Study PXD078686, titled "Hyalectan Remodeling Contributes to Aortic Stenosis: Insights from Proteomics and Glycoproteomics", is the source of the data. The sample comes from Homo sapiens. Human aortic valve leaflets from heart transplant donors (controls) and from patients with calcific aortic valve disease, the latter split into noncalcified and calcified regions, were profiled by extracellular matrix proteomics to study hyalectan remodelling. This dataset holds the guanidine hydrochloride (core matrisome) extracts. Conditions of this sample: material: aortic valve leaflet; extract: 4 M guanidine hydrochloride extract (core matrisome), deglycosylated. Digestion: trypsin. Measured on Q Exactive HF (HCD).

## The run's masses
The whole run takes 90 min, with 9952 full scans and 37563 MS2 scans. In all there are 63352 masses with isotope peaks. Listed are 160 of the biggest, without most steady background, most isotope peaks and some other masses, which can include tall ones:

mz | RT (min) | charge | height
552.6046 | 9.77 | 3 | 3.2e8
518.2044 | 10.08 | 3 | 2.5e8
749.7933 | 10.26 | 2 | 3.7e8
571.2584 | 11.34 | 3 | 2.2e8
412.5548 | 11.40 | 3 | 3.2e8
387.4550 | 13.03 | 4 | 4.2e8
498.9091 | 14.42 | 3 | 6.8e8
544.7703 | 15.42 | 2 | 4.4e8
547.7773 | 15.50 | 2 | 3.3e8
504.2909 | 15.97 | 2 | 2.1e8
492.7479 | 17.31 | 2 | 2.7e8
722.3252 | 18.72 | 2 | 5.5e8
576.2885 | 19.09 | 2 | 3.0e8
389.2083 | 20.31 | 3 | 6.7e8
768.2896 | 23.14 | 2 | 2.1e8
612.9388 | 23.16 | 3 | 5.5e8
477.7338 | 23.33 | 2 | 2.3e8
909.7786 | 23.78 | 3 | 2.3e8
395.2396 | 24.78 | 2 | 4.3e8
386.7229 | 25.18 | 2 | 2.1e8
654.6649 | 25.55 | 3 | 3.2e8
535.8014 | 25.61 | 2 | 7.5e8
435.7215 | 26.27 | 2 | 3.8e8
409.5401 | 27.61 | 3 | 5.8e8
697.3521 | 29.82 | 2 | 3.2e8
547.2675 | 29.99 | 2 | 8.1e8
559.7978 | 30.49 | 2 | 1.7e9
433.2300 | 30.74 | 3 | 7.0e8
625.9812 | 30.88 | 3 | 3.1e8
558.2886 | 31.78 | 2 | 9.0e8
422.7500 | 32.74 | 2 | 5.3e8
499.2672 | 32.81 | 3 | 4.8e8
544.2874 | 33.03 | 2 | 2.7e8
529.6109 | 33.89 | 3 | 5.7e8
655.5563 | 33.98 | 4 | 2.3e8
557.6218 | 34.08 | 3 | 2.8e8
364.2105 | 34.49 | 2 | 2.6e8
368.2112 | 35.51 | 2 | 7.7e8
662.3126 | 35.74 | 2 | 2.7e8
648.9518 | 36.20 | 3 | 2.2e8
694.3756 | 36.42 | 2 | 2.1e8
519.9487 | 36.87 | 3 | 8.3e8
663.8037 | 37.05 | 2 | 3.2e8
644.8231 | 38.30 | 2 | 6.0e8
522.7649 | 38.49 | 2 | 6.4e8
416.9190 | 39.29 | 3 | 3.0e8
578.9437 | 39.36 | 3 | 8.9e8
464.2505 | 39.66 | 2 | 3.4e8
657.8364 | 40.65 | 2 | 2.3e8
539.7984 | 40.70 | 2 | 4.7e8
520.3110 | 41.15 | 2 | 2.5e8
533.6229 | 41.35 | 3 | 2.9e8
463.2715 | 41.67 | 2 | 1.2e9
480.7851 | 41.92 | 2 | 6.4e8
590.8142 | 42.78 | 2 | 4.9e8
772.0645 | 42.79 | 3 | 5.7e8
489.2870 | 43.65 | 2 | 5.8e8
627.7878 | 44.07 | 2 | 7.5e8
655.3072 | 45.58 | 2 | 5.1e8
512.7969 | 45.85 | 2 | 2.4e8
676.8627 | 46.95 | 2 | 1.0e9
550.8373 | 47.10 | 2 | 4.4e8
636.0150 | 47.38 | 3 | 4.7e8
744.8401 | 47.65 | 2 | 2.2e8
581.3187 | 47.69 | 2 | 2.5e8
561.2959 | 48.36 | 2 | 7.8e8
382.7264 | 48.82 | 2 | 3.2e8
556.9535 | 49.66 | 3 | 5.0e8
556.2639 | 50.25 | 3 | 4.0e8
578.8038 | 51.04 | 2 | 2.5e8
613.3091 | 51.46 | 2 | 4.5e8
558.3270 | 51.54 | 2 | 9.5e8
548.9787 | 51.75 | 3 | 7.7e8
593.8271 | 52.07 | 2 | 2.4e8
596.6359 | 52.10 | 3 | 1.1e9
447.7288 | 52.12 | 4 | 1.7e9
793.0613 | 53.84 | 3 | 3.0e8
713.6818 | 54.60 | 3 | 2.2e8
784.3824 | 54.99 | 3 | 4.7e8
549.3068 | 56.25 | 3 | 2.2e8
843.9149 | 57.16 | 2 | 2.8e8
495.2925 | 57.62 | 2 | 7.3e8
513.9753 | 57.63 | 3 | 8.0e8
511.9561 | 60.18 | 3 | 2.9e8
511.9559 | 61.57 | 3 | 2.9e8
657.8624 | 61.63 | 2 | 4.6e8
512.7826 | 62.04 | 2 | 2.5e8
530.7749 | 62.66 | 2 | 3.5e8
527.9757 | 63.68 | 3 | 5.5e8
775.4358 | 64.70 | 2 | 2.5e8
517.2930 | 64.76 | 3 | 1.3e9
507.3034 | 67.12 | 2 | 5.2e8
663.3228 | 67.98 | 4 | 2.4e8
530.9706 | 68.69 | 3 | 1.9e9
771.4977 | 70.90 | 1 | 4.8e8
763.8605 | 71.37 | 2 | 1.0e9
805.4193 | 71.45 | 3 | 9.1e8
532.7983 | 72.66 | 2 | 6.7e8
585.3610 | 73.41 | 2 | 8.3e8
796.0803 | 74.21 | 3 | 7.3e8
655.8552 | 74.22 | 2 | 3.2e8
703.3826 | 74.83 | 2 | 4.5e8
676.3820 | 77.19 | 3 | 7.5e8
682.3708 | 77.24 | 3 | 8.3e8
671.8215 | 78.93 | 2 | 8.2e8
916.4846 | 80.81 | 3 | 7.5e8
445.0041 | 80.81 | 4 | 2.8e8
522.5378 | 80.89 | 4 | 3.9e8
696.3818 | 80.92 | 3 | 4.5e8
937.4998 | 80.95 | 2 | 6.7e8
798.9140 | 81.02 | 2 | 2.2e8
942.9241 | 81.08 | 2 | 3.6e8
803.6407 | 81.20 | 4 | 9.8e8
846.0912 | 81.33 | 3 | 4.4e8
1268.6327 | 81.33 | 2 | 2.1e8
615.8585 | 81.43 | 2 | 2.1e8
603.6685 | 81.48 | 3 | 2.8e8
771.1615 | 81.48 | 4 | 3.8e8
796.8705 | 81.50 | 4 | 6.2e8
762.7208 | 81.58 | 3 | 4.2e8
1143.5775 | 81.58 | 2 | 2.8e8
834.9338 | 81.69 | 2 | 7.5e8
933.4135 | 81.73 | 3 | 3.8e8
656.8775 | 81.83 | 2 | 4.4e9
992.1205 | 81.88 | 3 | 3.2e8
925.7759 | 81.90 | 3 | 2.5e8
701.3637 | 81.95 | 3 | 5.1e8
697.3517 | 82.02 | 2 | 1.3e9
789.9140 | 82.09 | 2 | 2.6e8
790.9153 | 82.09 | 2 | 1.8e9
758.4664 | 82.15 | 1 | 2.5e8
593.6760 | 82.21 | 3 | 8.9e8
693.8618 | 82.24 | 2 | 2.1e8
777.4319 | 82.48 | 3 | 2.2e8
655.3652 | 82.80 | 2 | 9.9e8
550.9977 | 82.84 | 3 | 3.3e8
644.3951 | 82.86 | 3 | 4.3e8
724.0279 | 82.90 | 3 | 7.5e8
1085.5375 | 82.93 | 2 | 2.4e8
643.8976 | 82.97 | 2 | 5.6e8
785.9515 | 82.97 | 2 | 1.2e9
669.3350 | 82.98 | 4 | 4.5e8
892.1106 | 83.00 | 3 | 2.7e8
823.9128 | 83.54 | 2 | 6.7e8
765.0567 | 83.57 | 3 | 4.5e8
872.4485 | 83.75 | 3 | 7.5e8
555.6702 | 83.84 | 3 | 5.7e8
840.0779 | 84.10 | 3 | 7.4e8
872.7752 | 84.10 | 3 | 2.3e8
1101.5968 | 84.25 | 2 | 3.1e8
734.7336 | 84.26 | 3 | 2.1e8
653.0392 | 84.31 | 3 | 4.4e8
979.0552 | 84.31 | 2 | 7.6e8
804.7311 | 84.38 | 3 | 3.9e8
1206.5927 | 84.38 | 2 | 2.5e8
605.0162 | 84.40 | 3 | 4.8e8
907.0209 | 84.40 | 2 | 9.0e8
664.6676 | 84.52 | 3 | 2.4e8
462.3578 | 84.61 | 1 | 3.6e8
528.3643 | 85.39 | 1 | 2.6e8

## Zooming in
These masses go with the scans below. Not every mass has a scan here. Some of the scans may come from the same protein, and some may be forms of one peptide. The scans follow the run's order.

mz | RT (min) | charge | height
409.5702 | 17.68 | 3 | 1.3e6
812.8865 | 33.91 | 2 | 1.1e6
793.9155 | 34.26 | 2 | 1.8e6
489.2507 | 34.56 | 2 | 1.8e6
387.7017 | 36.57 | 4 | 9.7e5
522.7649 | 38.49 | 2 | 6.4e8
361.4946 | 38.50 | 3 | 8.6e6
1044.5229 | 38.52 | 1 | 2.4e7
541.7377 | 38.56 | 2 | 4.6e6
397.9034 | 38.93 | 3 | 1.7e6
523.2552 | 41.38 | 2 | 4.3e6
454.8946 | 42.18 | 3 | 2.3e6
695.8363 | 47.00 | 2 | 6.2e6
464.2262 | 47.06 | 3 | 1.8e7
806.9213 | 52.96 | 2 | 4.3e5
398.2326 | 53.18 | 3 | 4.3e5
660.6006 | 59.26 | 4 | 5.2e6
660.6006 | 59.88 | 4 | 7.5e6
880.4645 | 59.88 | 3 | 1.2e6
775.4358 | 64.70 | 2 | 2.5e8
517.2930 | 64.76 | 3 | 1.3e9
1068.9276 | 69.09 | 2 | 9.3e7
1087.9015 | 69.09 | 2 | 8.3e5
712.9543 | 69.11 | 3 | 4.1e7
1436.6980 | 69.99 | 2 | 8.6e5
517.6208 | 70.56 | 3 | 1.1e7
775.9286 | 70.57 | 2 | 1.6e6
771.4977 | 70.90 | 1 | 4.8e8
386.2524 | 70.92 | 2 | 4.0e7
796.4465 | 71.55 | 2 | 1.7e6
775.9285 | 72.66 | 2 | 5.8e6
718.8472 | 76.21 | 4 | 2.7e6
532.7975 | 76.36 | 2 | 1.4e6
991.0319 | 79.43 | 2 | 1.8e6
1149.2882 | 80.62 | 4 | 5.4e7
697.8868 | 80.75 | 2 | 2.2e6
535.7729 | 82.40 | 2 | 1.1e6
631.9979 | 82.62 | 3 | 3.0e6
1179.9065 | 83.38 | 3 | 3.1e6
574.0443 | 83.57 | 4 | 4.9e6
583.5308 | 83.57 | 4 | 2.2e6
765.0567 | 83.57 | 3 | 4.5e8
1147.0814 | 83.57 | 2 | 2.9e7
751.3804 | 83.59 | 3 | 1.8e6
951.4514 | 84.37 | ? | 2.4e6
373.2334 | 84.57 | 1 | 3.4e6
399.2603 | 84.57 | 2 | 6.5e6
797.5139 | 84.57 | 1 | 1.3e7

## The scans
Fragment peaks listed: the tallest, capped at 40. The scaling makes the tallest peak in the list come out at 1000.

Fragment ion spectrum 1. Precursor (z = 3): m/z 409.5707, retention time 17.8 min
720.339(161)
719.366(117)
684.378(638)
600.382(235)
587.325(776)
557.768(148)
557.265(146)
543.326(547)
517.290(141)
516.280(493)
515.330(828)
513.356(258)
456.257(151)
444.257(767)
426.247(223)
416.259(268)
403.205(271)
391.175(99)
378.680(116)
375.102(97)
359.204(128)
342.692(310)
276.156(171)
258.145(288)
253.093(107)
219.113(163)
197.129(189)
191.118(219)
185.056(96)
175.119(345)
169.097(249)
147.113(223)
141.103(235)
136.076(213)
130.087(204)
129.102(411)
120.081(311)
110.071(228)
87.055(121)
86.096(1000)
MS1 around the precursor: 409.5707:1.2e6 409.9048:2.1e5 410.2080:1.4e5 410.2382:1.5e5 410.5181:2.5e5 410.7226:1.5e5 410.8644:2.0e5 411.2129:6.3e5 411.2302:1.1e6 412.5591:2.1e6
Proposed peptide: RISSVPAINNR
Conf.: 99%
Other possibilities: none found
From: Prolargin (PRELP, P51888)
Marked peaks: 86.096 = immonium L/I | 87.055 = immonium N | 141.103 = PA-CO internal | 169.097 = PA internal | 175.119 = y1 | 197.129 = VP internal | 342.692 = y6++ | 403.205 = y3 | 416.259 = a4 | 426.247 = b4-H2O | 444.257 = b4 | 515.330 = a5 | 543.326 = b5 | 587.325 = y5 | 684.378 = y6

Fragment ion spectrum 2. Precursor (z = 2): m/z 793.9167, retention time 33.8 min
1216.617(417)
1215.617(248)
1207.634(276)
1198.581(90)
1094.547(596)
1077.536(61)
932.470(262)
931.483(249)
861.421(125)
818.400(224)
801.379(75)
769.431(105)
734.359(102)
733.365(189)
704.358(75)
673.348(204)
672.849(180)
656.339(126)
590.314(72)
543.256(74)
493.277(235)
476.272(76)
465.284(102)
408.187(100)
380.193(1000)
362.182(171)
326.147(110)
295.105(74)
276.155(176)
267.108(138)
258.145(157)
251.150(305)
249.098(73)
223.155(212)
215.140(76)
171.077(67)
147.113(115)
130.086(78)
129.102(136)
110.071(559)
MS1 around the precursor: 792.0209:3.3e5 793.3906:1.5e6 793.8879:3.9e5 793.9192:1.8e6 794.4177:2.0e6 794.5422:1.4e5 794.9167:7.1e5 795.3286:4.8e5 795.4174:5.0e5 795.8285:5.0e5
Proposed peptide: LEHLYLNNNSIEK
Conf.: 90%
Other possibilities: none found
From: Prolargin (PRELP, P51888)
Marked peaks: 110.071 = immonium H | 129.102 = y1-H2O | 130.086 = y1-NH3 | 147.113 = y1 | 215.140 = a2 | 223.155 = HL-CO internal | 249.098 = EH-H2O internal | 251.150 = HL internal | 258.145 = y2-H2O | 267.108 = EH internal | 276.155 = y2 | 362.182 = b3-H2O | 380.193 = b3 | 465.284 = a4 | 476.272 = y4 | 493.277 = b4 | 543.256 = EHLY internal | 590.314 = y5 | 656.339 = b5 | 672.849 = y11++ | 673.348 = y11++ isotope | 704.358 = y6 | 769.431 = b6 | 801.379 = y7-NH3 | 818.400 = y7 | 931.483 = y8 | 1094.547 = y9 | 1198.581 = b10 | 1207.634 = y10

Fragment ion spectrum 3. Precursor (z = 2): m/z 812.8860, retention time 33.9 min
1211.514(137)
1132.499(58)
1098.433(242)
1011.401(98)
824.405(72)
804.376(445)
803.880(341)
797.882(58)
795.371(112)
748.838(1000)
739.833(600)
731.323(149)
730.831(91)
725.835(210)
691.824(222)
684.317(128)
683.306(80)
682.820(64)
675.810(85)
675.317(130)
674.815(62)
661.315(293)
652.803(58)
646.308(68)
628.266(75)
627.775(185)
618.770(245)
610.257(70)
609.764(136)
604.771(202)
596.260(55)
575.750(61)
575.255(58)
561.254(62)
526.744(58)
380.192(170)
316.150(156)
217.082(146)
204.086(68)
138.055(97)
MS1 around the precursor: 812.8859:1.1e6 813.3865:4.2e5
Proposed peptide: none found

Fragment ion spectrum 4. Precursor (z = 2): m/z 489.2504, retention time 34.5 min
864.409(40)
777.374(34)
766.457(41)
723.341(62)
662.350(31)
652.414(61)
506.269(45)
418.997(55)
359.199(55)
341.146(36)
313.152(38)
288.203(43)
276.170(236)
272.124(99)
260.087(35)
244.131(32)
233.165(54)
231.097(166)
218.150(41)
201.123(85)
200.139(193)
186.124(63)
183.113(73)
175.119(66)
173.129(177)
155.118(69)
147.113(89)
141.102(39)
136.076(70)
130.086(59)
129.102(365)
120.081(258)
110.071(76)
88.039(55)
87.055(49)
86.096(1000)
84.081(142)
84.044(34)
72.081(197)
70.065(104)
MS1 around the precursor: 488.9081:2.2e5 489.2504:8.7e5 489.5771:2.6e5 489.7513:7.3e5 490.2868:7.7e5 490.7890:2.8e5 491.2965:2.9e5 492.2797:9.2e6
Proposed peptide: LSDGVFKPD
Conf.: 95%
Other possibilities: none found
From: Prolargin (PRELP, P51888)
Marked peaks: 70.065 = immonium P | 72.081 = immonium V | 84.081 = immonium K-NH3 | 86.096 = immonium L/I | 88.039 = immonium D | 120.081 = immonium F | 173.129 = a2 | 183.113 = b2-H2O | 201.123 = b2 | 231.097 = y2 | 260.087 = SDG internal | 272.124 = DGV internal | 276.170 = FK internal | 662.350 = y6 | 777.374 = y7 | 864.409 = y8

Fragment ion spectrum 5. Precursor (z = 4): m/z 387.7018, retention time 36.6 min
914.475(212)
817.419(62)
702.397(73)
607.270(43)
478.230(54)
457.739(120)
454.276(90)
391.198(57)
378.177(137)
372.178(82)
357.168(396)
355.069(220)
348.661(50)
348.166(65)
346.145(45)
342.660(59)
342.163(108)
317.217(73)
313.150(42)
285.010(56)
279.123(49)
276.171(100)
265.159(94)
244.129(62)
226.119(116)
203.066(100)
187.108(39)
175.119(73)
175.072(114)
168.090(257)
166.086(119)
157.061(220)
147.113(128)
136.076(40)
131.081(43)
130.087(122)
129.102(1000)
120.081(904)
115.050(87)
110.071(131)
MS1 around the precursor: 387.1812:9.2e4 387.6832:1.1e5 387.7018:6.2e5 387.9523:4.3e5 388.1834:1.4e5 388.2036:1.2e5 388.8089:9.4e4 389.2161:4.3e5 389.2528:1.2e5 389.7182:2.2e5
Proposed peptide: SDGVFKPDTFHGLK
Conf.: 99%
Other possibilities: none found
From: Prolargin (PRELP, P51888)
Marked peaks: 110.071 = immonium H | 120.081 = immonium F | 129.102 = y1-H2O | 130.087 = y1-NH3 | 147.113 = y1 | 175.072 = a2 | 203.066 = b2 | 317.217 = y3 | 454.276 = y4 | 457.739 = y8++ | 702.397 = y6 | 817.419 = y7 | 914.475 = y8

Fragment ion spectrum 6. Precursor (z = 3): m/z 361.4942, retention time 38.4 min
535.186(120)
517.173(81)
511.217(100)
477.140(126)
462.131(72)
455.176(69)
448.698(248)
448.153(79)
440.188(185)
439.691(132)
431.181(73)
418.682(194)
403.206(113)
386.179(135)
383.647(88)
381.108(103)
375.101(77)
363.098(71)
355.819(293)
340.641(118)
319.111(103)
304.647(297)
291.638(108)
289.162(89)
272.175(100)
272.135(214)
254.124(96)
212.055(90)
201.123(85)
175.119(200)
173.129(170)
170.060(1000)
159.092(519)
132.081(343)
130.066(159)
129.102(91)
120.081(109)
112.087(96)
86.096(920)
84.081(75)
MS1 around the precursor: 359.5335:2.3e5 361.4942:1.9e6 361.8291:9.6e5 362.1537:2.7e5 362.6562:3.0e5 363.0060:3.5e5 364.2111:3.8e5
Proposed peptide: WINLDNNR with a calcium ion in place of two protons (+37.947 Da) (unlocalised)
Conf.: 90%
Other possibilities: none found
From: Prolargin (PRELP, P51888)
Marked peaks: 86.096 = immonium L/I | 112.087 = immonium R-NH3 | 159.092 = immonium W | 175.119 = y1 | 272.135 = y2-NH3 | 272.175 = a2 | 289.162 = y2 | 355.819 = precursor-NH3+++ | 381.108 = NLD[Cation:Ca] internal | 383.647 = y6-NH3++ | 386.179 = y3-NH3 | 403.206 = y3 | 439.691 = y7-H2O++ | 440.188 = y7-NH3++ | 448.698 = y7++

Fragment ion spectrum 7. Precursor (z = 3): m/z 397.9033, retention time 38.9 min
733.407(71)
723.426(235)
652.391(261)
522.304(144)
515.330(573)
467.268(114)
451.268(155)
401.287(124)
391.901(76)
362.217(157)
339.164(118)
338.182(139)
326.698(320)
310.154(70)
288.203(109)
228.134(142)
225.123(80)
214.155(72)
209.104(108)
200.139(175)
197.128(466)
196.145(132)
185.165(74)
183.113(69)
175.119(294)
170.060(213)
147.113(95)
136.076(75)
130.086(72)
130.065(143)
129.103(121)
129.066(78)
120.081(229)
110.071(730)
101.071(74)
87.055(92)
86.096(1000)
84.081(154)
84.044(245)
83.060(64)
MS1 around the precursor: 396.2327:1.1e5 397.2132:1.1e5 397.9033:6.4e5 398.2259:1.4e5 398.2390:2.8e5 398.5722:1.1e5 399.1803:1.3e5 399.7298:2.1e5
Proposed peptide: QLNLAHNILR
Conf.: 99%
Other possibilities: none found
From: Prolargin (PRELP, P51888)
Marked peaks: 84.044 = immonium Q-NH3 | 86.096 = immonium L/I | 87.055 = immonium N | 101.071 = a1 | 110.071 = immonium H | 175.119 = y1 | 200.139 = LN-CO internal | 209.104 = AH internal | 214.155 = a2 | 225.123 = b2-NH3 | 228.134 = LN internal | 288.203 = y2 | 326.698 = y5++ | 338.182 = b3-H2O | 339.164 = b3-NH3 | 362.217 = y6++ | 391.901 = precursor-H2O+++ | 401.287 = y3 | 451.268 = b4-H2O | 467.268 = y8-NH3++ | 515.330 = y4 | 522.304 = b5-H2O | 652.391 = y5 | 723.426 = y6

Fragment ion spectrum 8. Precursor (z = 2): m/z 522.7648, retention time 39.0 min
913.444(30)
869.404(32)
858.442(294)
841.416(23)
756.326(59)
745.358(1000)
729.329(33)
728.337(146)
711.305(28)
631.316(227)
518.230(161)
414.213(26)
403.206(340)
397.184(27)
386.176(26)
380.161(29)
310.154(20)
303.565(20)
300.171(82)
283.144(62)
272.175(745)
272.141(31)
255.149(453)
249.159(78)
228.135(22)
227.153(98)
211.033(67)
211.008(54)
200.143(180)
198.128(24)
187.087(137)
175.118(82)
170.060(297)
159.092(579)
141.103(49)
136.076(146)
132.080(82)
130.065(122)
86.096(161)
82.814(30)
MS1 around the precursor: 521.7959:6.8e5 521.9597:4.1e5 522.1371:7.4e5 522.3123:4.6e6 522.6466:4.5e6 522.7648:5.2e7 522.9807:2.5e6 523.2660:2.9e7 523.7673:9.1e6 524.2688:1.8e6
Proposed peptide: WINLDNNR
Conf.: 99%
Other possibilities: none found
From: Prolargin (PRELP, P51888)
Marked peaks: 86.096 = immonium L/I | 159.092 = immonium W | 175.118 = y1 | 228.135 = IN internal | 272.175 = a2 | 300.171 = b2 | 386.176 = y3-NH3 | 397.184 = b3-NH3 | 403.206 = y3 | 414.213 = b3 | 518.230 = y4 | 631.316 = y5 | 728.337 = y6-NH3 | 745.358 = y6 | 841.416 = y7-NH3 | 858.442 = y7

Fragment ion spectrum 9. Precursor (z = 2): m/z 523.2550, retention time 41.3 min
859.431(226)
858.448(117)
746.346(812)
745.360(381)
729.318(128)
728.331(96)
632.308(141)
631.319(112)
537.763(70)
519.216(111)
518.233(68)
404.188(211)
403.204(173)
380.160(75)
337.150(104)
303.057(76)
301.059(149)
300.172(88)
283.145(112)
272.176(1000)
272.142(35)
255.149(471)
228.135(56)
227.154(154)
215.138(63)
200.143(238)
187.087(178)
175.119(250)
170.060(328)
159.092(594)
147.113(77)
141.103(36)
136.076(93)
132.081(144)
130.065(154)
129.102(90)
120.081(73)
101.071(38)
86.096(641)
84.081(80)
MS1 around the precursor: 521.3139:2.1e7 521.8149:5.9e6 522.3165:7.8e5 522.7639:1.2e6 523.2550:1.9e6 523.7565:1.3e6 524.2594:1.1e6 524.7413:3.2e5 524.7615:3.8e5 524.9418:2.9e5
Proposed peptide: WIN[Deamidated]LDNNR
Conf.: 45%
Other possibilities: WINLDNN[Deamidated]R (40%); WINLDN[Deamidated]NR (5%)
The peaks do not settle the modification site.
From: Prolargin (PRELP, P51888)
Marked peaks (first sequence): 86.096 = immonium L/I | 159.092 = immonium W | 175.119 = y1 | 272.176 = a2 | 300.172 = b2 | 403.204 = y3 | 518.233 = y4 | 631.319 = y5 | 728.331 = y6-H2O | 729.318 = y6-NH3 | 746.346 = y6 | 859.431 = y7

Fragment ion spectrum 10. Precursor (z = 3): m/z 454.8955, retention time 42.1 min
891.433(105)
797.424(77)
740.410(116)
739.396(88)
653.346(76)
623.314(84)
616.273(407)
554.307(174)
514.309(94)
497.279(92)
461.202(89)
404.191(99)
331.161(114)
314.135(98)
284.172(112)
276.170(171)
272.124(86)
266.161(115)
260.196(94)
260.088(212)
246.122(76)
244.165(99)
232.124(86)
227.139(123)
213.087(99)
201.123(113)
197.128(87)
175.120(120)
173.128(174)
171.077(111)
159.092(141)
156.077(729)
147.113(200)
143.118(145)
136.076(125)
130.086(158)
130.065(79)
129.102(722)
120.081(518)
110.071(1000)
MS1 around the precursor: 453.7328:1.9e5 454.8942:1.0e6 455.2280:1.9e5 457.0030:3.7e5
Proposed peptide: LSDGVFKPDTFH
Conf.: 70%
Other possibilities: none found
From: Prolargin (PRELP, P51888), if the peptide is right
Marked peaks: 110.071 = immonium H | 120.081 = immonium F | 156.077 = y1 | 173.128 = a2 | 201.123 = b2 | 213.087 = PD internal | 260.088 = SDG internal | 272.124 = DGV internal | 276.170 = FK internal | 314.135 = PDT internal | 404.191 = y3 | 461.202 = PDTF internal | 616.273 = y5 | 891.433 = y7

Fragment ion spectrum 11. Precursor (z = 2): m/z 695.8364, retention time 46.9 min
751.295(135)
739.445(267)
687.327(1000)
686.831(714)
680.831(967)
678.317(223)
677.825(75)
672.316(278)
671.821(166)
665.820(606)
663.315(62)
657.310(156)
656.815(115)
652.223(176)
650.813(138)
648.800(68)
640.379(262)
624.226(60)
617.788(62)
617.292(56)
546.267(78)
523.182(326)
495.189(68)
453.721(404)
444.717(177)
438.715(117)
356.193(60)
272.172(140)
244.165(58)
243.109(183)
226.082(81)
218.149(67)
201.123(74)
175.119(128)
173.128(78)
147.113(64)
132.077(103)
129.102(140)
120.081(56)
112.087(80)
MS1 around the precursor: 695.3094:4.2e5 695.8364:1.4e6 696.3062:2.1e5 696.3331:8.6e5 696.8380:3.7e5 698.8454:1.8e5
Proposed peptide: NQLEEVPSALPR, carrying a calcium ion in place of two protons (+37.947 Da) at an undetermined site
Conf.: 90%
Other possibilities: none found
From: Prolargin (PRELP, P51888)
Marked peaks: 112.087 = immonium R-NH3 | 175.119 = y1 | 226.082 = b2-NH3 | 243.109 = b2 | 272.172 = y2 | 356.193 = b3 | 495.189 = a4 | 523.182 = b4 | 624.226 = a5 | 640.379 = y6 | 652.223 = b5 | 686.831 = precursor-H2O++ | 687.327 = precursor-NH3++ | 739.445 = y7 | 751.295 = b6

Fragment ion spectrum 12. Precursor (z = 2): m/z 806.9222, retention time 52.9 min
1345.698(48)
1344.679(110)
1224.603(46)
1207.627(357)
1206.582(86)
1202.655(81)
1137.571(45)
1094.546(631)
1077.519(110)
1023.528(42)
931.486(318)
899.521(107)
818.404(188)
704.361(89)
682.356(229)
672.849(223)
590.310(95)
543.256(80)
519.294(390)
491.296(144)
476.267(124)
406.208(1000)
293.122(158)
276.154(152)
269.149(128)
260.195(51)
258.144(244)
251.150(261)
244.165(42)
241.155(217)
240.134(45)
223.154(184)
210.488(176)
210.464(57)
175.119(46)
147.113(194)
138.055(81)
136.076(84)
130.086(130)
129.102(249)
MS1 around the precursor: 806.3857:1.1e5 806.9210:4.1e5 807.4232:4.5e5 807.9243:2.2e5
Relative to scan 2, the neutral mass is about 26.01 Da heavier. Shared peaks include that scan's y4, y5, y6, y7, y8, y9, y10 and y11++. Shifted by that mass: that scan's b3 to 406.208, b4 to 519.294, b5 to 682.356, b10 to 1224.603.
Proposed peptide: [Delta:H(2)C(2)]-LEHLYLNNNSIEK
Conf.: 90%
Other possibilities: none found
From: Prolargin (PRELP, P51888)
Marked peaks: 129.102 = y1-H2O | 130.086 = y1-NH3 | 136.076 = immonium Y | 147.113 = y1 | 223.154 = HL-CO internal | 241.155 = a2 | 251.150 = HL internal | 258.144 = y2-H2O | 269.149 = b2 | 276.154 = y2 | 406.208 = b3 | 476.267 = y4 | 491.296 = a4 | 519.294 = b4 | 543.256 = EHLY internal | 590.310 = y5 | 672.849 = y11++ | 682.356 = b5 | 704.361 = y6 | 818.404 = y7 | 931.486 = y8 | 1023.528 = b8 | 1077.519 = y9-NH3 | 1094.546 = y9 | 1137.571 = b9 | 1206.582 = b10-H2O | 1207.627 = y10 | 1224.603 = b10 | 1344.679 = y11

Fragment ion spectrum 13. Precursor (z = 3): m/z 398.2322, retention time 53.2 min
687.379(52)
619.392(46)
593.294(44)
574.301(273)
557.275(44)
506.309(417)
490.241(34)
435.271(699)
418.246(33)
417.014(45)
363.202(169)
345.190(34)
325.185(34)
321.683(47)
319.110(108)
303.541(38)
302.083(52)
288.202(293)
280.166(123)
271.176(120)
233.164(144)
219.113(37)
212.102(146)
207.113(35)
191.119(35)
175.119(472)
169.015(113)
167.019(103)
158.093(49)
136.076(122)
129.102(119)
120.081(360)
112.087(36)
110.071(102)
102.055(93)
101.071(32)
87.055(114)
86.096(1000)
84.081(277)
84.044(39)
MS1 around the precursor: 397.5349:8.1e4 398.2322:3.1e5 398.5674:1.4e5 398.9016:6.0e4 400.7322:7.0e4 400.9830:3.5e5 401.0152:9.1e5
Proposed peptide: KSFPNLAFIR
Conf.: 99%
Other possibilities: none found
From: Prolargin (PRELP, P51888)
Marked peaks: 84.081 = immonium K-NH3 | 86.096 = immonium L/I | 87.055 = immonium N | 112.087 = immonium R-NH3 | 120.081 = immonium F | 158.093 = y1-NH3 | 175.119 = y1 | 191.119 = AF-CO internal | 212.102 = PN internal | 219.113 = AF internal | 271.176 = y2-NH3 | 288.202 = y2 | 325.185 = PNL internal | 345.190 = b3-H2O | 363.202 = b3 | 418.246 = y3-NH3 | 435.271 = y3 | 506.309 = y4 | 557.275 = b5-NH3 | 574.301 = b5 | 619.392 = y5 | 687.379 = b6

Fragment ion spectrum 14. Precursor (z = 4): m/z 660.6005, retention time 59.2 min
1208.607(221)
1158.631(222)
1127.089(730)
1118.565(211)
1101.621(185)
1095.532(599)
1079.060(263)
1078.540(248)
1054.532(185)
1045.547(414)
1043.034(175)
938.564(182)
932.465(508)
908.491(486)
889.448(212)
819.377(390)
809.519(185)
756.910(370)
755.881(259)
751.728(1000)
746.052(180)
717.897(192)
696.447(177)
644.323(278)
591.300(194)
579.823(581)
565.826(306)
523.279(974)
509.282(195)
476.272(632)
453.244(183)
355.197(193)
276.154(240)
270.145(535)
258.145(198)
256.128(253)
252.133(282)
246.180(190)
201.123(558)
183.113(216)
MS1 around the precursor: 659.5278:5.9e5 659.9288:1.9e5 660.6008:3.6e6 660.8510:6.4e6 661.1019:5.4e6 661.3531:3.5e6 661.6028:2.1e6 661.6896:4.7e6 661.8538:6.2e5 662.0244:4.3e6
Proposed peptide: ISSVPAINNRLEHLYLNNN[Deamidated]SIEK
Conf.: 90%
Other possibilities: none found
From: Prolargin (PRELP, P51888)
Marked peaks: 183.113 = b2-H2O | 201.123 = b2 | 258.145 = y2-H2O | 270.145 = b3-H2O | 276.154 = y2 | 355.197 = SVPA internal | 476.272 = y4 | 591.300 = y5 | 751.728 = y19+++ | 819.377 = y7 | 932.465 = y8 | 1043.034 = y17++ | 1078.540 = y18++ | 1095.532 = y9 | 1118.565 = y19-NH3++ | 1127.089 = y19++ | 1208.607 = y10

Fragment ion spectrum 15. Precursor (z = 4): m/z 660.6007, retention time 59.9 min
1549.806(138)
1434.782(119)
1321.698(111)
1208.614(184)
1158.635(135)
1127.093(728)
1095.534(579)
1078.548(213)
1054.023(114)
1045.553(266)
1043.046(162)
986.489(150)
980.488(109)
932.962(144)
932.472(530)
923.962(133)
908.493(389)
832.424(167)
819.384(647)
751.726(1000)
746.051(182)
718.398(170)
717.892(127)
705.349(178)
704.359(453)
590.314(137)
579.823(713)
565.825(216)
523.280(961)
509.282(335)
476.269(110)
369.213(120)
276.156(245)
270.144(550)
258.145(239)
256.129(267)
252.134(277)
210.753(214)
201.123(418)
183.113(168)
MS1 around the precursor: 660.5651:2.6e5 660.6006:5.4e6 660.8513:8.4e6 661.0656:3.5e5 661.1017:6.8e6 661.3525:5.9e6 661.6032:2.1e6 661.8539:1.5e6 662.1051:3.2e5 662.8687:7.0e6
The same precursor as scan 14. A modification may sit on another residue here, which would move the fragments between the two sites. Shared peaks include that scan's y7, y8, y9, y10, y17++, y18++, y19++ and y19+++.
Proposed peptide: ISSVPAINNRLEHLYLN[Deamidated]NNSIEK
Conf.: 85%
Other possibilities: ISSVPAINNRLEHLYLNN[Deamidated]NSIEK (15%)
The peaks do not settle the modification site.
From: Prolargin (PRELP, P51888)
Marked peaks (first sequence): 183.113 = b2-H2O | 201.123 = b2 | 258.145 = y2-H2O | 270.144 = b3-H2O | 276.156 = y2 | 369.213 = b4-H2O | 476.269 = y4 | 590.314 = y5 | 704.359 = y6 | 751.726 = y19+++ | 819.384 = y7 | 932.472 = y8 | 986.489 = y16++ | 1043.046 = y17++ | 1078.548 = y18++ | 1095.534 = y9 | 1127.093 = y19++ | 1208.614 = y10

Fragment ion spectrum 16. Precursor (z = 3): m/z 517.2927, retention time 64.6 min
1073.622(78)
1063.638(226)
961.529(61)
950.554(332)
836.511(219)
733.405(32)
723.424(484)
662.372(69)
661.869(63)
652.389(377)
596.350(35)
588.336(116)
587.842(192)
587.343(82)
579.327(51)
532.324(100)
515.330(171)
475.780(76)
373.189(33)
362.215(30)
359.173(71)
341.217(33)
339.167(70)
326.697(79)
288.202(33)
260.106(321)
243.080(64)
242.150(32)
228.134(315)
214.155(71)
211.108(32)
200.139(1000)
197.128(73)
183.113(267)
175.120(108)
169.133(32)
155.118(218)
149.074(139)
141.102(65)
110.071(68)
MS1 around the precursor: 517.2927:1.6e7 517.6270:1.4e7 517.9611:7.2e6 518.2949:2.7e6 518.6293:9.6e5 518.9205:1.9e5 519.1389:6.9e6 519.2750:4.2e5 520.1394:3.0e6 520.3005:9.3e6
Against scan 7, the neutral mass is about 358.17 Da heavier. Recurring here: scan 7's y1, y2, y4, y5, y5++, y6 and y6++.
Proposed peptide: NLMQLNLAHNILR
Conf.: 99%
Other possibilities: none found
From: Prolargin (PRELP, P51888)
Marked peaks: 110.071 = immonium H | 175.120 = y1 | 200.139 = a2 | 211.108 = b2-NH3 | 214.155 = QL-CO internal | 228.134 = b2 | 242.150 = QL internal | 260.106 = MQ internal | 288.202 = y2 | 326.697 = y5++ | 341.217 = LNL internal | 359.173 = b3 | 362.215 = y6++ | 373.189 = LMQ internal | 475.780 = y8++ | 515.330 = y4 | 532.324 = y9++ | 587.842 = y10-NH3++ | 596.350 = y10++ | 652.389 = y5 | 661.869 = y11++ | 662.372 = y11++ isotope | 723.424 = y6 | 836.511 = y7 | 950.554 = y8 | 1063.638 = y9

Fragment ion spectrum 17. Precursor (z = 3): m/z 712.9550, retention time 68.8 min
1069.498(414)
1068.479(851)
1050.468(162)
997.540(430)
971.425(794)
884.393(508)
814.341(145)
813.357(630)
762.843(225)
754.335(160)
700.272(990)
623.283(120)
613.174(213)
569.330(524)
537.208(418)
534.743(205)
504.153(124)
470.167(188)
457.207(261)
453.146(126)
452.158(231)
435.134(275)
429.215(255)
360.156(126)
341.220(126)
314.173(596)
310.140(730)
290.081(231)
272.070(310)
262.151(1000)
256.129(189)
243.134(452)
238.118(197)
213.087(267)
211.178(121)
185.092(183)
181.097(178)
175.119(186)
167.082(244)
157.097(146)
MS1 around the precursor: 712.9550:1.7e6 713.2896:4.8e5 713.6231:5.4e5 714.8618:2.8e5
Proposed peptide: EC[Carbamidomethyl]YC[Carbamidomethyl]PPDFPSALYC[Carbamidomethyl]DSR
Conf.: 99%
Other possibilities: none found
From: Prolargin (PRELP, P51888)
Marked peaks: 157.097 = PS-CO internal | 167.082 = PS-H2O internal | 175.119 = y1 | 185.092 = PS internal | 213.087 = PD internal | 238.118 = PSA-H2O internal | 256.129 = PSA internal | 262.151 = y2 | 272.070 = b2-H2O | 290.081 = b2 | 310.140 = PPD internal | 360.156 = PDF internal | 435.134 = b3-H2O | 453.146 = b3 | 457.207 = PPDF internal | 470.167 = C[Carbamidomethyl]PPD internal | 534.743 = y9++ | 537.208 = y4 | 613.174 = b4 | 700.272 = y5 | 754.335 = y13-NH3++ | 762.843 = y13++ | 813.357 = y6 | 884.393 = y7 | 971.425 = y8 | 1050.468 = y9-H2O | 1068.479 = y9

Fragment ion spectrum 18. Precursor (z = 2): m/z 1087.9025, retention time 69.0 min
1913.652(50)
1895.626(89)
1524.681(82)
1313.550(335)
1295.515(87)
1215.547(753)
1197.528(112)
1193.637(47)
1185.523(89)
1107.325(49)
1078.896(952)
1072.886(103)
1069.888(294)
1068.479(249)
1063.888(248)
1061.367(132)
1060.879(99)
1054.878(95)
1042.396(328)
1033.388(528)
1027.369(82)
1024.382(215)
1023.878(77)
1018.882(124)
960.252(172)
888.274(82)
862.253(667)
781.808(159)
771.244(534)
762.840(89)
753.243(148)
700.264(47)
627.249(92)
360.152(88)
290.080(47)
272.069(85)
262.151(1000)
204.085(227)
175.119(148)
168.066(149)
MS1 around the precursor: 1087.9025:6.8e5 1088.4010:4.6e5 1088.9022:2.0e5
Proposed peptide: EC[Carbamidomethyl]YC[Carbamidomethyl]PPDFPSALYC[Carbamidomethyl]DSR + a calcium ion in place of two protons (+37.947 Da) (site open)
Conf.: 40%
Other possibilities: none found
From: Prolargin (PRELP, P51888), if the peptide is right
Marked peaks: 175.119 = y1 | 262.151 = y2 | 360.152 = y3-NH3 | 762.840 = y13++ | 960.252 = b7 | 1068.479 = y9 | 1078.896 = precursor-H2O++ | 1107.325 = b8 | 1197.528 = y10-H2O | 1215.547 = y10 | 1313.550 = y11-NH3 | 1524.681 = y13 | 1895.626 = b15-H2O | 1913.652 = b15

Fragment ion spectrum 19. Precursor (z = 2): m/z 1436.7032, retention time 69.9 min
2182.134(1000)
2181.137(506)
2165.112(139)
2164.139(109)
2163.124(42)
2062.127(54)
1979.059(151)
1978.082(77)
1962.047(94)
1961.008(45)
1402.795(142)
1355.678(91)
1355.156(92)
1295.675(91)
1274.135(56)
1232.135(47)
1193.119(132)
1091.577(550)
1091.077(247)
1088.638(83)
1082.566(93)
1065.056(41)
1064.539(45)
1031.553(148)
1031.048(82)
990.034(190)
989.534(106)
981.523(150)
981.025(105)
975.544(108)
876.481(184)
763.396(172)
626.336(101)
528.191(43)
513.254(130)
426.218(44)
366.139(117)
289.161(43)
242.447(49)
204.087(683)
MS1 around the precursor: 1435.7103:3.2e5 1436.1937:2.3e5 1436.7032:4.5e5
Proposed peptide: NSFN[Glycan:HexNAc2Hex3]ISNLLVLHLSHNR selected as M+2
Conf.: 90%
Other possibilities: none found
From: Prolargin (PRELP, P51888)
Marked peaks: 204.087 = HexNAc oxonium | 289.161 = y2 | 366.139 = HexHexNAc oxonium | 426.218 = y3 | 513.254 = y4 | 528.191 = Hex2HexNAc oxonium | 626.336 = y5 | 763.396 = y6 | 876.481 = y7 | 975.544 = y8 | 989.534 = Y0++ | 990.034 = Y0++ isotope | 1088.638 = y9 | 1091.077 = Y1++ | 1091.577 = Y1++ isotope | 1402.795 = y12 | 1978.082 = Y0 | 2181.137 = Y1 | 2182.134 = Y1 isotope

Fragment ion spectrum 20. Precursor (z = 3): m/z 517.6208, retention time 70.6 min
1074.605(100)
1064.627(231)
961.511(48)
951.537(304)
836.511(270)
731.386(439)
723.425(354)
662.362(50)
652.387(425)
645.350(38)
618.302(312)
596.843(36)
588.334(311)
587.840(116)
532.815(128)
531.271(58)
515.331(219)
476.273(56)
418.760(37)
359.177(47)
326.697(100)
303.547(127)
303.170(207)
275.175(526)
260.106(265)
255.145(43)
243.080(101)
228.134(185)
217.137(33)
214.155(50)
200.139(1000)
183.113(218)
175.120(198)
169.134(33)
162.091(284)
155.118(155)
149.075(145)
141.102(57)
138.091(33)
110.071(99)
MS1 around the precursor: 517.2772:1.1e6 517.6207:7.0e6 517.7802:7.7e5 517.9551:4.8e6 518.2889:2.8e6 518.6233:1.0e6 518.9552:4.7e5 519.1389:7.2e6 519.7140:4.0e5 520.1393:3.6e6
Against scan 16, this peptide measures about 0.98 Da heavier. The peaks in common include scan 16's b2, b3, y1, y4, y5, y5++, y6 and y7. Shifted by that mass, divided by the ion's charge: scan 16's y8 to 951.537, y8++ to 476.273, y9 to 1064.627, y9++ to 532.815, y10++ to 596.843.
Proposed peptide: NLMQLN[Deamidated]LAHNILR
Conf.: 99%
Other possibilities: none found
From: Prolargin (PRELP, P51888)
Marked peaks: 110.071 = immonium H | 175.120 = y1 | 200.139 = a2 | 228.134 = b2 | 260.106 = MQ internal | 326.697 = y5++ | 359.177 = b3 | 418.760 = y7++ | 476.273 = y8++ | 515.331 = y4 | 532.815 = y9++ | 588.334 = y10-NH3++ | 596.843 = y10++ | 652.387 = y5 | 662.362 = y11++ | 723.425 = y6 | 836.511 = y7 | 951.537 = y8 | 1064.627 = y9

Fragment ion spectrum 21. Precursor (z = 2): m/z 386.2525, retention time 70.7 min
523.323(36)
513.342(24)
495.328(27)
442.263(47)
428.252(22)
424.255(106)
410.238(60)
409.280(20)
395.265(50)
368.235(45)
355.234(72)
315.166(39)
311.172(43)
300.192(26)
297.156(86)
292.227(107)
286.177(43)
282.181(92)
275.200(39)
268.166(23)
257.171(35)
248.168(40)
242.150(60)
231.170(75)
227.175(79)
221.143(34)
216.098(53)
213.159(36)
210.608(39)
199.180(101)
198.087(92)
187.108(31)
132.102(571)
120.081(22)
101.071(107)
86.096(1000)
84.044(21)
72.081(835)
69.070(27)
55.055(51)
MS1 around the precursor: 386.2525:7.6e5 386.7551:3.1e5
Proposed peptide: LLQSVVI
Conf.: 95%
Other possibilities: none found
From: Prolargin (PRELP, P51888)
Marked peaks: 72.081 = immonium V | 84.044 = immonium Q-NH3 | 86.096 = immonium L/I | 101.071 = immonium Q | 132.102 = y1 | 187.108 = SV internal | 198.087 = QS-H2O internal | 199.180 = a2 | 213.159 = y2-H2O | 216.098 = QS internal | 227.175 = b2 | 231.170 = y2 | 242.150 = LQ internal | 268.166 = SVV-H2O internal | 286.177 = SVV internal | 297.156 = QSV-H2O internal | 315.166 = QSV internal | 355.234 = b3 | 424.255 = b4-H2O | 428.252 = LQSV internal | 442.263 = b4 | 523.323 = b5-H2O

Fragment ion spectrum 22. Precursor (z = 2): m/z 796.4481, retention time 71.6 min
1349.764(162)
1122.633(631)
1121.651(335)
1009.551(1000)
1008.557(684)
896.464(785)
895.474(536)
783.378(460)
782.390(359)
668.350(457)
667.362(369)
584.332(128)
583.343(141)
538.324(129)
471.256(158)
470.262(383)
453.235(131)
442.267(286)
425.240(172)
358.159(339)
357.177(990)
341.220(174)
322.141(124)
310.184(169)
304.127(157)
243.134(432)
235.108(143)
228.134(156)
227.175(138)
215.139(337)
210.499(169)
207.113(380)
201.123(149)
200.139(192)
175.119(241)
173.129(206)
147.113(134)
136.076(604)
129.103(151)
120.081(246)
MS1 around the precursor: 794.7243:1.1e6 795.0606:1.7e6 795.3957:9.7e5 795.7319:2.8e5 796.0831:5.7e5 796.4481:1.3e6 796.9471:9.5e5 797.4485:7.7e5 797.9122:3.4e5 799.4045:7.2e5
Proposed peptide: LENLLLLDLQHN[Deamidated]R
Conf.: 75%
Other possibilities: LENLLLLDLQ[Deamidated]HNR (15%)
The peaks do not settle the modification site.
From: Prolargin (PRELP, P51888)
Marked peaks (first sequence): 175.119 = y1 | 200.139 = NL-CO internal | 215.139 = a2 | 227.175 = LL internal | 228.134 = NL internal | 243.134 = b2 | 341.220 = NLL internal | 357.177 = b3 | 442.267 = a4 | 453.235 = b4-NH3 | 470.262 = b4 | 583.343 = b5 | 668.350 = y5 | 783.378 = y6 | 896.464 = y7 | 1009.551 = y8 | 1122.633 = y9 | 1349.764 = y11

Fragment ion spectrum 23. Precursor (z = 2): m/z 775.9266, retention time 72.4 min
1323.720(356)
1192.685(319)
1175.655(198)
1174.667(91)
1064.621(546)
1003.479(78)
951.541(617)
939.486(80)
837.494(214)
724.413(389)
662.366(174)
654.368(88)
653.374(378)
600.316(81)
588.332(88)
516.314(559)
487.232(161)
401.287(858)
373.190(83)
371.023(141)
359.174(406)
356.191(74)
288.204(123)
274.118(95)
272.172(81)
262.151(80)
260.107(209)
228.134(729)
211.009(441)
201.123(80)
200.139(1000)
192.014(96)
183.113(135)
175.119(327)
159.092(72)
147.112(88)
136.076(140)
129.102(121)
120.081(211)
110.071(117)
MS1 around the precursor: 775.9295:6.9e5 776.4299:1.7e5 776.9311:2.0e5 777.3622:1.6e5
Same neutral mass as scan 20, at another charge, but 2 min later. A modification may sit on another residue here, which would move the fragments between the two sites. The peaks in common include scan 20's b2, b3, y1, y8, y9 and y11++.
Proposed peptide: NLMQLNLAHN[Deamidated]ILR
Conf.: 99%
Other possibilities: none found
From: Prolargin (PRELP, P51888)
Marked peaks: 110.071 = immonium H | 175.119 = y1 | 200.139 = a2 | 228.134 = b2 | 260.107 = MQ internal | 288.204 = y2 | 356.191 = QLN internal | 359.174 = b3 | 373.190 = LMQ internal | 401.287 = y3 | 487.232 = b4 | 516.314 = y4 | 588.332 = y10-NH3++ | 600.316 = b5 | 653.374 = y5 | 662.366 = y11++ | 724.413 = y6 | 837.494 = y7 | 951.541 = y8 | 1064.621 = y9 | 1175.655 = y10-NH3 | 1192.685 = y10 | 1323.720 = y11

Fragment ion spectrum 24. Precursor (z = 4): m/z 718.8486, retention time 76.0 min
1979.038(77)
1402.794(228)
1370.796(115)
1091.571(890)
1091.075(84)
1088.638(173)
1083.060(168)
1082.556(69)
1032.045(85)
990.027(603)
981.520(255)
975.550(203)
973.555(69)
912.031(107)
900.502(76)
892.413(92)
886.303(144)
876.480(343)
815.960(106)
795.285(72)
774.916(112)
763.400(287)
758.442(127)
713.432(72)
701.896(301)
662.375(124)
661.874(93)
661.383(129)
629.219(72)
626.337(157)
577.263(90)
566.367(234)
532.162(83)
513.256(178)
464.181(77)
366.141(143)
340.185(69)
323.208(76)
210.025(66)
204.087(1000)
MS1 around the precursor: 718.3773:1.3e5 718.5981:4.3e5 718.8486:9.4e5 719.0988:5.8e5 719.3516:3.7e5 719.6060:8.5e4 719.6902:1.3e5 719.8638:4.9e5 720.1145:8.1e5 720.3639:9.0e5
Proposed peptide: none found

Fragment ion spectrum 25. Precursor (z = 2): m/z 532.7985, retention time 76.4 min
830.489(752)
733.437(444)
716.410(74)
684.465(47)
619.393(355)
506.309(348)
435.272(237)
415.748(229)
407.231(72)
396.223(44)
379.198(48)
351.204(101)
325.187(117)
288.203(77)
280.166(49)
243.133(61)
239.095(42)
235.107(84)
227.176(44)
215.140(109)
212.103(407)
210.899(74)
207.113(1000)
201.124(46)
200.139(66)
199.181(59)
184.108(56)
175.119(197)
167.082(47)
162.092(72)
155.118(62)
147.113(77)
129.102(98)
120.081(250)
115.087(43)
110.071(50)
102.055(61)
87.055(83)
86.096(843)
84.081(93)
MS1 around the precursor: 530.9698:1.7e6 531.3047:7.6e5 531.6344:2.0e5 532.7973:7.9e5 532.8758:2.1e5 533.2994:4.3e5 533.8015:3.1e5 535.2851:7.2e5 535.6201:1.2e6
Against scan 13, the neutral mass is about 128.09 Da lighter. Shared peaks include scan 13's y1, y2, y3, y4 and y5. Moved by the same mass: that scan's b3 to 235.107 (b2 here).
Proposed peptide: SFPNLAFIR
Conf.: 99%
Other possibilities: none found
From: Prolargin (PRELP, P51888)
Marked peaks: 86.096 = immonium L/I | 87.055 = immonium N | 120.081 = immonium F | 175.119 = y1 | 184.108 = PN-CO internal | 207.113 = a2 | 212.103 = PN internal | 235.107 = b2 | 288.203 = y2 | 325.187 = PNL internal | 396.223 = PNLA internal | 407.231 = y7-NH3++ | 415.748 = y7++ | 435.272 = y3 | 506.309 = y4 | 619.393 = y5 | 716.410 = y6-NH3 | 733.437 = y6 | 830.489 = y7

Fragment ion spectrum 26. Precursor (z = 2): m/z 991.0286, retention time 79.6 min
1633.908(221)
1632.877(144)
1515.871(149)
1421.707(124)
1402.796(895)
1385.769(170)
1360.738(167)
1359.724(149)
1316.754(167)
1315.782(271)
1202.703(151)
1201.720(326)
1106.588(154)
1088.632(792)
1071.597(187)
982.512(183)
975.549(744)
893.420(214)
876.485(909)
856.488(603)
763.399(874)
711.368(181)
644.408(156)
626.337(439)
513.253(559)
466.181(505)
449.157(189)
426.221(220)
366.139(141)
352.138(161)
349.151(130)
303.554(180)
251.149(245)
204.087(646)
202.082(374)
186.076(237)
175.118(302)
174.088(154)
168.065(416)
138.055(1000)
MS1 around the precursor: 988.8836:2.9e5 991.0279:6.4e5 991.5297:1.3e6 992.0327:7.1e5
Proposed peptide: NSFN[Deamidated]ISNLLVLHLSHNR selected as M+2
Conf.: 80%
Other possibilities: NSFNISNLLVLHLSHNR selected as M+3 (5%)
The extra dalton could be deamidation or an isotope peak.
From: Prolargin (PRELP, P51888)
Marked peaks (first sequence): 174.088 = a2 | 175.118 = y1 | 202.082 = b2 | 251.149 = LH internal | 349.151 = b3 | 426.221 = y3 | 513.253 = y4 | 626.337 = y5 | 763.399 = y6 | 876.485 = y7 | 975.549 = y8 | 1071.597 = y9-NH3 | 1088.632 = y9 | 1201.720 = y10 | 1385.769 = y12-NH3 | 1402.796 = y12 | 1515.871 = y13

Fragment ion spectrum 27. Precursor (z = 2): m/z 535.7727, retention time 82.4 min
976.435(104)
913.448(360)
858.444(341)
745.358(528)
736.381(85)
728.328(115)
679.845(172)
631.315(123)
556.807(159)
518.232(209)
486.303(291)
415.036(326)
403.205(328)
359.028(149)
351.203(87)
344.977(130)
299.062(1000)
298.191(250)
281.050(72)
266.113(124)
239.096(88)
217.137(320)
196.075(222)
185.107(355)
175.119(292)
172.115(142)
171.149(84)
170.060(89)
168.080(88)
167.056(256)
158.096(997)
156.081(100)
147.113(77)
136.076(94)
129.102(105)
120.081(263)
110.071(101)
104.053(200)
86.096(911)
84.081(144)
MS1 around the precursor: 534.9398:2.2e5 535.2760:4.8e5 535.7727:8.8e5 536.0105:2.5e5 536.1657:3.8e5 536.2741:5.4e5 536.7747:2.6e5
Relative to scan 8, the neutral mass is about 26.02 Da heavier. Shared peaks include scan 8's y1, y3, y4, y5, y6 and y7.
Proposed peptide: [Delta:H(2)C(2)]-WINLDNNR
Conf.: 85%
Other possibilities: none found
From: Prolargin (PRELP, P51888)
Marked peaks: 86.096 = immonium L/I | 175.119 = y1 | 185.107 = a1 | 298.191 = a2 | 403.205 = y3 | 518.232 = y4 | 631.315 = y5 | 728.328 = y6-NH3 | 745.358 = y6 | 858.444 = y7

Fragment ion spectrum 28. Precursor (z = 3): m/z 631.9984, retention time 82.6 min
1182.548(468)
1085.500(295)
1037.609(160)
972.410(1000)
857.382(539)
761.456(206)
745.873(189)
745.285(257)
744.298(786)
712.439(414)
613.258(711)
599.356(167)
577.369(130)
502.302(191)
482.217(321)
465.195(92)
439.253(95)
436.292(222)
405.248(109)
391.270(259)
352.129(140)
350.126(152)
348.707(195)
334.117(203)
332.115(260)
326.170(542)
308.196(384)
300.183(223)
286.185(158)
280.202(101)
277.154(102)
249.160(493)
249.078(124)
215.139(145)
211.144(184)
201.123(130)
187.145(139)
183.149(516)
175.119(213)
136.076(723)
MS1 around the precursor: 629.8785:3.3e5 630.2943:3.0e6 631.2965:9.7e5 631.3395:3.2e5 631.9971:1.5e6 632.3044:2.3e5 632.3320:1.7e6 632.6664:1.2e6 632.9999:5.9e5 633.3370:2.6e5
Proposed peptide: YLKPPIPLDLMMC[Carbamidomethyl]FR
Conf.: 99%
Other possibilities: none found
From: Prolargin (PRELP, P51888)
Marked peaks: 136.076 = immonium Y | 175.119 = y1 | 183.149 = PI-CO internal | 211.144 = PI internal | 249.160 = a2 | 277.154 = b2 | 300.183 = b5++ | 308.196 = PPI internal | 326.170 = PLD internal | 405.248 = b3 | 436.292 = LKPP internal | 439.253 = IPLD internal | 465.195 = y3-NH3 | 482.217 = y3 | 502.302 = b4 | 599.356 = b5 | 613.258 = y4 | 712.439 = b6 | 744.298 = y5 | 857.382 = y6 | 972.410 = y7 | 1037.609 = b9 | 1085.500 = y8 | 1182.548 = y9

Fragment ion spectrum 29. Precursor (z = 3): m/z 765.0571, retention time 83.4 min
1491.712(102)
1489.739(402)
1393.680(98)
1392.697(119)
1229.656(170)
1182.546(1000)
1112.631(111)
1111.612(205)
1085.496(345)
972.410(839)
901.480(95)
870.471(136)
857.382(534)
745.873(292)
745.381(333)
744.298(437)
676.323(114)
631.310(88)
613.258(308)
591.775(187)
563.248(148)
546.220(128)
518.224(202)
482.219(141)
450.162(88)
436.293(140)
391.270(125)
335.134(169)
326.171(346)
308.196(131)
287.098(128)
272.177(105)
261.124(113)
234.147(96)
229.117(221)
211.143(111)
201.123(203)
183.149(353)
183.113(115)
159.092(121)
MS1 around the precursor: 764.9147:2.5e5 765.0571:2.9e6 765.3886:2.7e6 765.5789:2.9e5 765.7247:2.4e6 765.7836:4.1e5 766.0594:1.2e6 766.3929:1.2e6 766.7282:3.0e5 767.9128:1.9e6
Against scan 28, this peptide measures about 399.18 Da heavier. Recurring here: scan 28's y3, y4, y5, y6, y7, y8 and y9. Moved by the same mass: scan 28's b2 to 676.323 (b6 here), b4 to 901.480 (b8 here), b6 to 1111.612 (b10 here).
Proposed peptide: LDGNYLKPPIPLDLMMC[Carbamidomethyl]FR
Conf.: 99%
Other possibilities: none found
From: Prolargin (PRELP, P51888)
Marked peaks: 183.149 = PI-CO internal | 201.123 = a2 | 211.143 = PI internal | 229.117 = b2 | 287.098 = DGN internal | 308.196 = PPI internal | 326.171 = PLD internal | 335.134 = GNY internal | 436.293 = LKPP internal | 450.162 = DGNY internal | 482.219 = y3 | 546.220 = b5-NH3 | 563.248 = b5 | 591.775 = y9++ | 613.258 = y4 | 676.323 = b6 | 744.298 = y5 | 745.381 = y12++ | 857.382 = y6 | 901.480 = b8 | 972.410 = y7 | 1085.496 = y8 | 1111.612 = b10 | 1182.546 = y9 | 1392.697 = y11 | 1489.739 = y12

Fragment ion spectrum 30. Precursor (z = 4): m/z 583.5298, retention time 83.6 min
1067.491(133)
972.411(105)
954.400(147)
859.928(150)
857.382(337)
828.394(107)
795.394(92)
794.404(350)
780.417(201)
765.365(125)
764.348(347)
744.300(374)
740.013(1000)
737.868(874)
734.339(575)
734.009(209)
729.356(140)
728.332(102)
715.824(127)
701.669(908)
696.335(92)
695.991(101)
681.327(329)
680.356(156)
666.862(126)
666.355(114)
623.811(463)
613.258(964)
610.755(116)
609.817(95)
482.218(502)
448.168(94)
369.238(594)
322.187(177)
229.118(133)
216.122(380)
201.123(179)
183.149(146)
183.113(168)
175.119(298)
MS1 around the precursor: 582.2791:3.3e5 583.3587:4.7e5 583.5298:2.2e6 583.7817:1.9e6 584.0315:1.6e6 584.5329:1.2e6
Proposed peptide: no confident match

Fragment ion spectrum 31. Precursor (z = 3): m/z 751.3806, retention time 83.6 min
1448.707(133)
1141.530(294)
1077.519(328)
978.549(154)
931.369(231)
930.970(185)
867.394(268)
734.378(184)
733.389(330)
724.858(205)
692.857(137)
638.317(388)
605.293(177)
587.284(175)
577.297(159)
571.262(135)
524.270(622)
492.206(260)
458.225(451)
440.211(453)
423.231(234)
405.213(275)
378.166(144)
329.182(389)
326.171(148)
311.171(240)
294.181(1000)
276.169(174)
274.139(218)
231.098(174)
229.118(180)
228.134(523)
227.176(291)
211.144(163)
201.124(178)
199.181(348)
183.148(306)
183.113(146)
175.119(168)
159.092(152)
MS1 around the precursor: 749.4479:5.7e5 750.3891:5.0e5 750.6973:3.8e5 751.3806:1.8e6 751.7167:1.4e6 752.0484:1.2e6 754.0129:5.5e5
Compared with scan 29, the neutral mass is about 41.03 Da lighter. Recurring here: that scan's b2. Moved by the same mass, divided by the ion's charge: that scan's y9 to 1141.530, y9++ to 571.262, y12 to 1448.707, y12++ to 724.858.
Proposed peptide: LDGNYLKPPIPLDLM[Oxidation]MCFR
Conf.: 50%
Other possibilities: LDGNYLKPPIPLDLMM[Oxidation]CFR (30%)
The peaks do not settle the modification site.
From: Prolargin (PRELP, P51888), if the peptide is right
Marked peaks (first sequence): 175.119 = y1 | 201.124 = a2 | 229.118 = b2 | 571.262 = y9++ | 692.857 = y12-CH4SO++ | 724.858 = y12++ | 1077.519 = y9-CH4SO | 1141.530 = y9 | 1448.707 = y12

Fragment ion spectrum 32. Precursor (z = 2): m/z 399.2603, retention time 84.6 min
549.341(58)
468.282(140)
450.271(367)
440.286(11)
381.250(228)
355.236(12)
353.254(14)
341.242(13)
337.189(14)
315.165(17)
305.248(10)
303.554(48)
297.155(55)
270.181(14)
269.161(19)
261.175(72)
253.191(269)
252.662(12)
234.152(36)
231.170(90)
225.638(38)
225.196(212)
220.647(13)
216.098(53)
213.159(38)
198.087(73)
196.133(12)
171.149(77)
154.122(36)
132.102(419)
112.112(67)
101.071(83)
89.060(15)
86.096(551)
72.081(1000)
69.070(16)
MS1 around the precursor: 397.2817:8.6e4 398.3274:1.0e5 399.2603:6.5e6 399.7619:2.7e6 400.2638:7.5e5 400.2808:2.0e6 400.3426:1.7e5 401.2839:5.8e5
Compared with scan 21, this peptide measures about 26.02 Da heavier. The peaks in common include scan 21's y1 and y2. Shifted by that mass: that scan's b2 to 253.191, b3 to 381.250, b4 to 468.282.
Proposed peptide: [Delta:H(2)C(2)]-LLQSVVI
Conf.: 90%
Other possibilities: none found
From: Prolargin (PRELP, P51888)
Marked peaks: 72.081 = immonium V | 86.096 = immonium L/I | 101.071 = immonium Q | 112.112 = a1 | 132.102 = y1 | 198.087 = QS-H2O internal | 213.159 = y2-H2O | 216.098 = QS internal | 225.196 = a2 | 231.170 = y2 | 253.191 = b2 | 297.155 = QSV-H2O internal | 315.165 = QSV internal | 353.254 = a3 | 381.250 = b3 | 440.286 = a4 | 450.271 = b4-H2O | 468.282 = b4 | 549.341 = b5-H2O

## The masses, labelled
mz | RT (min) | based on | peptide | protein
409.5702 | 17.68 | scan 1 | RISSVPAINNR | PRELP
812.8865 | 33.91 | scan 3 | not assigned | -
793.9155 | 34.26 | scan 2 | LEHLYLNNNSIEK | PRELP
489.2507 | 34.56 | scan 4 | LSDGVFKPD | PRELP
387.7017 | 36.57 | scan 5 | SDGVFKPDTFHGLK | PRELP
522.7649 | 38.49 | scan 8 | WINLDNNR | PRELP
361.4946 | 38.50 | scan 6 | WINLDNNR plus a calcium ion in place of two protons (+37.947 Da), site not determined | PRELP
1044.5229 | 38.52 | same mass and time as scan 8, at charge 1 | WINLDNNR | PRELP
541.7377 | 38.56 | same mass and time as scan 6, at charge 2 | WINLDNNR plus a calcium ion in place of two protons (+37.947 Da), site not determined | PRELP
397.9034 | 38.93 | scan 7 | QLNLAHNILR | PRELP
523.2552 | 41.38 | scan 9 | WIN[Deamidated]LDNNR (site uncertain) | PRELP
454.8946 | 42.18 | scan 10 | LSDGVFKPDTFH (uncertain) | PRELP, if the peptide is right
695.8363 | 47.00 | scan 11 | NQLEEVPSALPR with a calcium ion in place of two protons (+37.947 Da) (unlocalised) | PRELP
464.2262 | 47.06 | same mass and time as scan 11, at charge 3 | NQLEEVPSALPR with a calcium ion in place of two protons (+37.947 Da) (unlocalised) | PRELP
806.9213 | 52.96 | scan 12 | [Delta:H(2)C(2)]-LEHLYLNNNSIEK | PRELP
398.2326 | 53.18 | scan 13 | KSFPNLAFIR | PRELP
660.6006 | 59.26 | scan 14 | ISSVPAINNRLEHLYLNNN[Deamidated]SIEK | PRELP
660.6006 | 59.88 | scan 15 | ISSVPAINNRLEHLYLN[Deamidated]NNSIEK (site uncertain) | PRELP
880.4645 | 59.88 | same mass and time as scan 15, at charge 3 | ISSVPAINNRLEHLYLN[Deamidated]NNSIEK (site uncertain) | PRELP
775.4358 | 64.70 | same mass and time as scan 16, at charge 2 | NLMQLNLAHNILR | PRELP
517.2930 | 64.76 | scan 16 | NLMQLNLAHNILR | PRELP
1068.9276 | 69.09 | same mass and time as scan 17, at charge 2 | EC[Carbamidomethyl]YC[Carbamidomethyl]PPDFPSALYC[Carbamidomethyl]DSR | PRELP
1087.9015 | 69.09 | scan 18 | EC[Carbamidomethyl]YC[Carbamidomethyl]PPDFPSALYC[Carbamidomethyl]DSR, carrying a calcium ion in place of two protons (+37.947 Da) at an undetermined site (only a guess) | PRELP, if the peptide is right
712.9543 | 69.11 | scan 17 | EC[Carbamidomethyl]YC[Carbamidomethyl]PPDFPSALYC[Carbamidomethyl]DSR | PRELP
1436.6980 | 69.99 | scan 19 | NSFN[Glycan:HexNAc2Hex3]ISNLLVLHLSHNR selected as M+2 | PRELP
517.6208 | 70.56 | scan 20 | NLMQLN[Deamidated]LAHNILR | PRELP
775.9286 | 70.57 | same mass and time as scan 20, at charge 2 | NLMQLN[Deamidated]LAHNILR | PRELP
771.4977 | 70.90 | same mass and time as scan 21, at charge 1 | LLQSVVI | PRELP
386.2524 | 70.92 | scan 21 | LLQSVVI | PRELP
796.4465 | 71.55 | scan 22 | LENLLLLDLQHN[Deamidated]R (site uncertain) | PRELP
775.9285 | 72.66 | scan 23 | NLMQLNLAHN[Deamidated]ILR | PRELP
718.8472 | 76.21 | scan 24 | not assigned | -
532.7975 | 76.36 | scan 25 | SFPNLAFIR | PRELP
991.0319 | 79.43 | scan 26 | NSFN[Deamidated]ISNLLVLHLSHNR selected as M+2 (uncertain) | PRELP
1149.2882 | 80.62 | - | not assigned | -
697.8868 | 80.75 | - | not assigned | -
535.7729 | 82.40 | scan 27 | [Delta:H(2)C(2)]-WINLDNNR | PRELP
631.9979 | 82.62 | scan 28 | YLKPPIPLDLMMC[Carbamidomethyl]FR | PRELP
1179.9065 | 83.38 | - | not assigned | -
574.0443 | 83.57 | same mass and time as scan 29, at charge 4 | LDGNYLKPPIPLDLMMC[Carbamidomethyl]FR | PRELP
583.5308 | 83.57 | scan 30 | not assigned | -
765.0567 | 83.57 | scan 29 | LDGNYLKPPIPLDLMMC[Carbamidomethyl]FR | PRELP
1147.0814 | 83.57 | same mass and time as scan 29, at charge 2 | LDGNYLKPPIPLDLMMC[Carbamidomethyl]FR | PRELP
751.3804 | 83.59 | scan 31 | LDGNYLKPPIPLDLM[Oxidation]MCFR (uncertain) | PRELP, if the peptide is right
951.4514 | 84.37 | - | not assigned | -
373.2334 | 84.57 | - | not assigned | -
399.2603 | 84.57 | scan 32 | [Delta:H(2)C(2)]-LLQSVVI | PRELP
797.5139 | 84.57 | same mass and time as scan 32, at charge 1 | [Delta:H(2)C(2)]-LLQSVVI | PRELP

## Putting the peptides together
- Scans 1, 2, 4, 5, 6, 7, 8, 9, 11, 12, 13, 14, 15, 16, 17, 19, 20, 21, 22, 23, 25, 26, 27, 28, 29 and 32: 17 peptides of Prolargin (PRELP, P51888). These scans cover residues 76-92, 130-137, 160-171, 194-234, 263-272, 286-325 and 357-382 of its 382 residues. Scans 10, 18 and 31 may belong here too.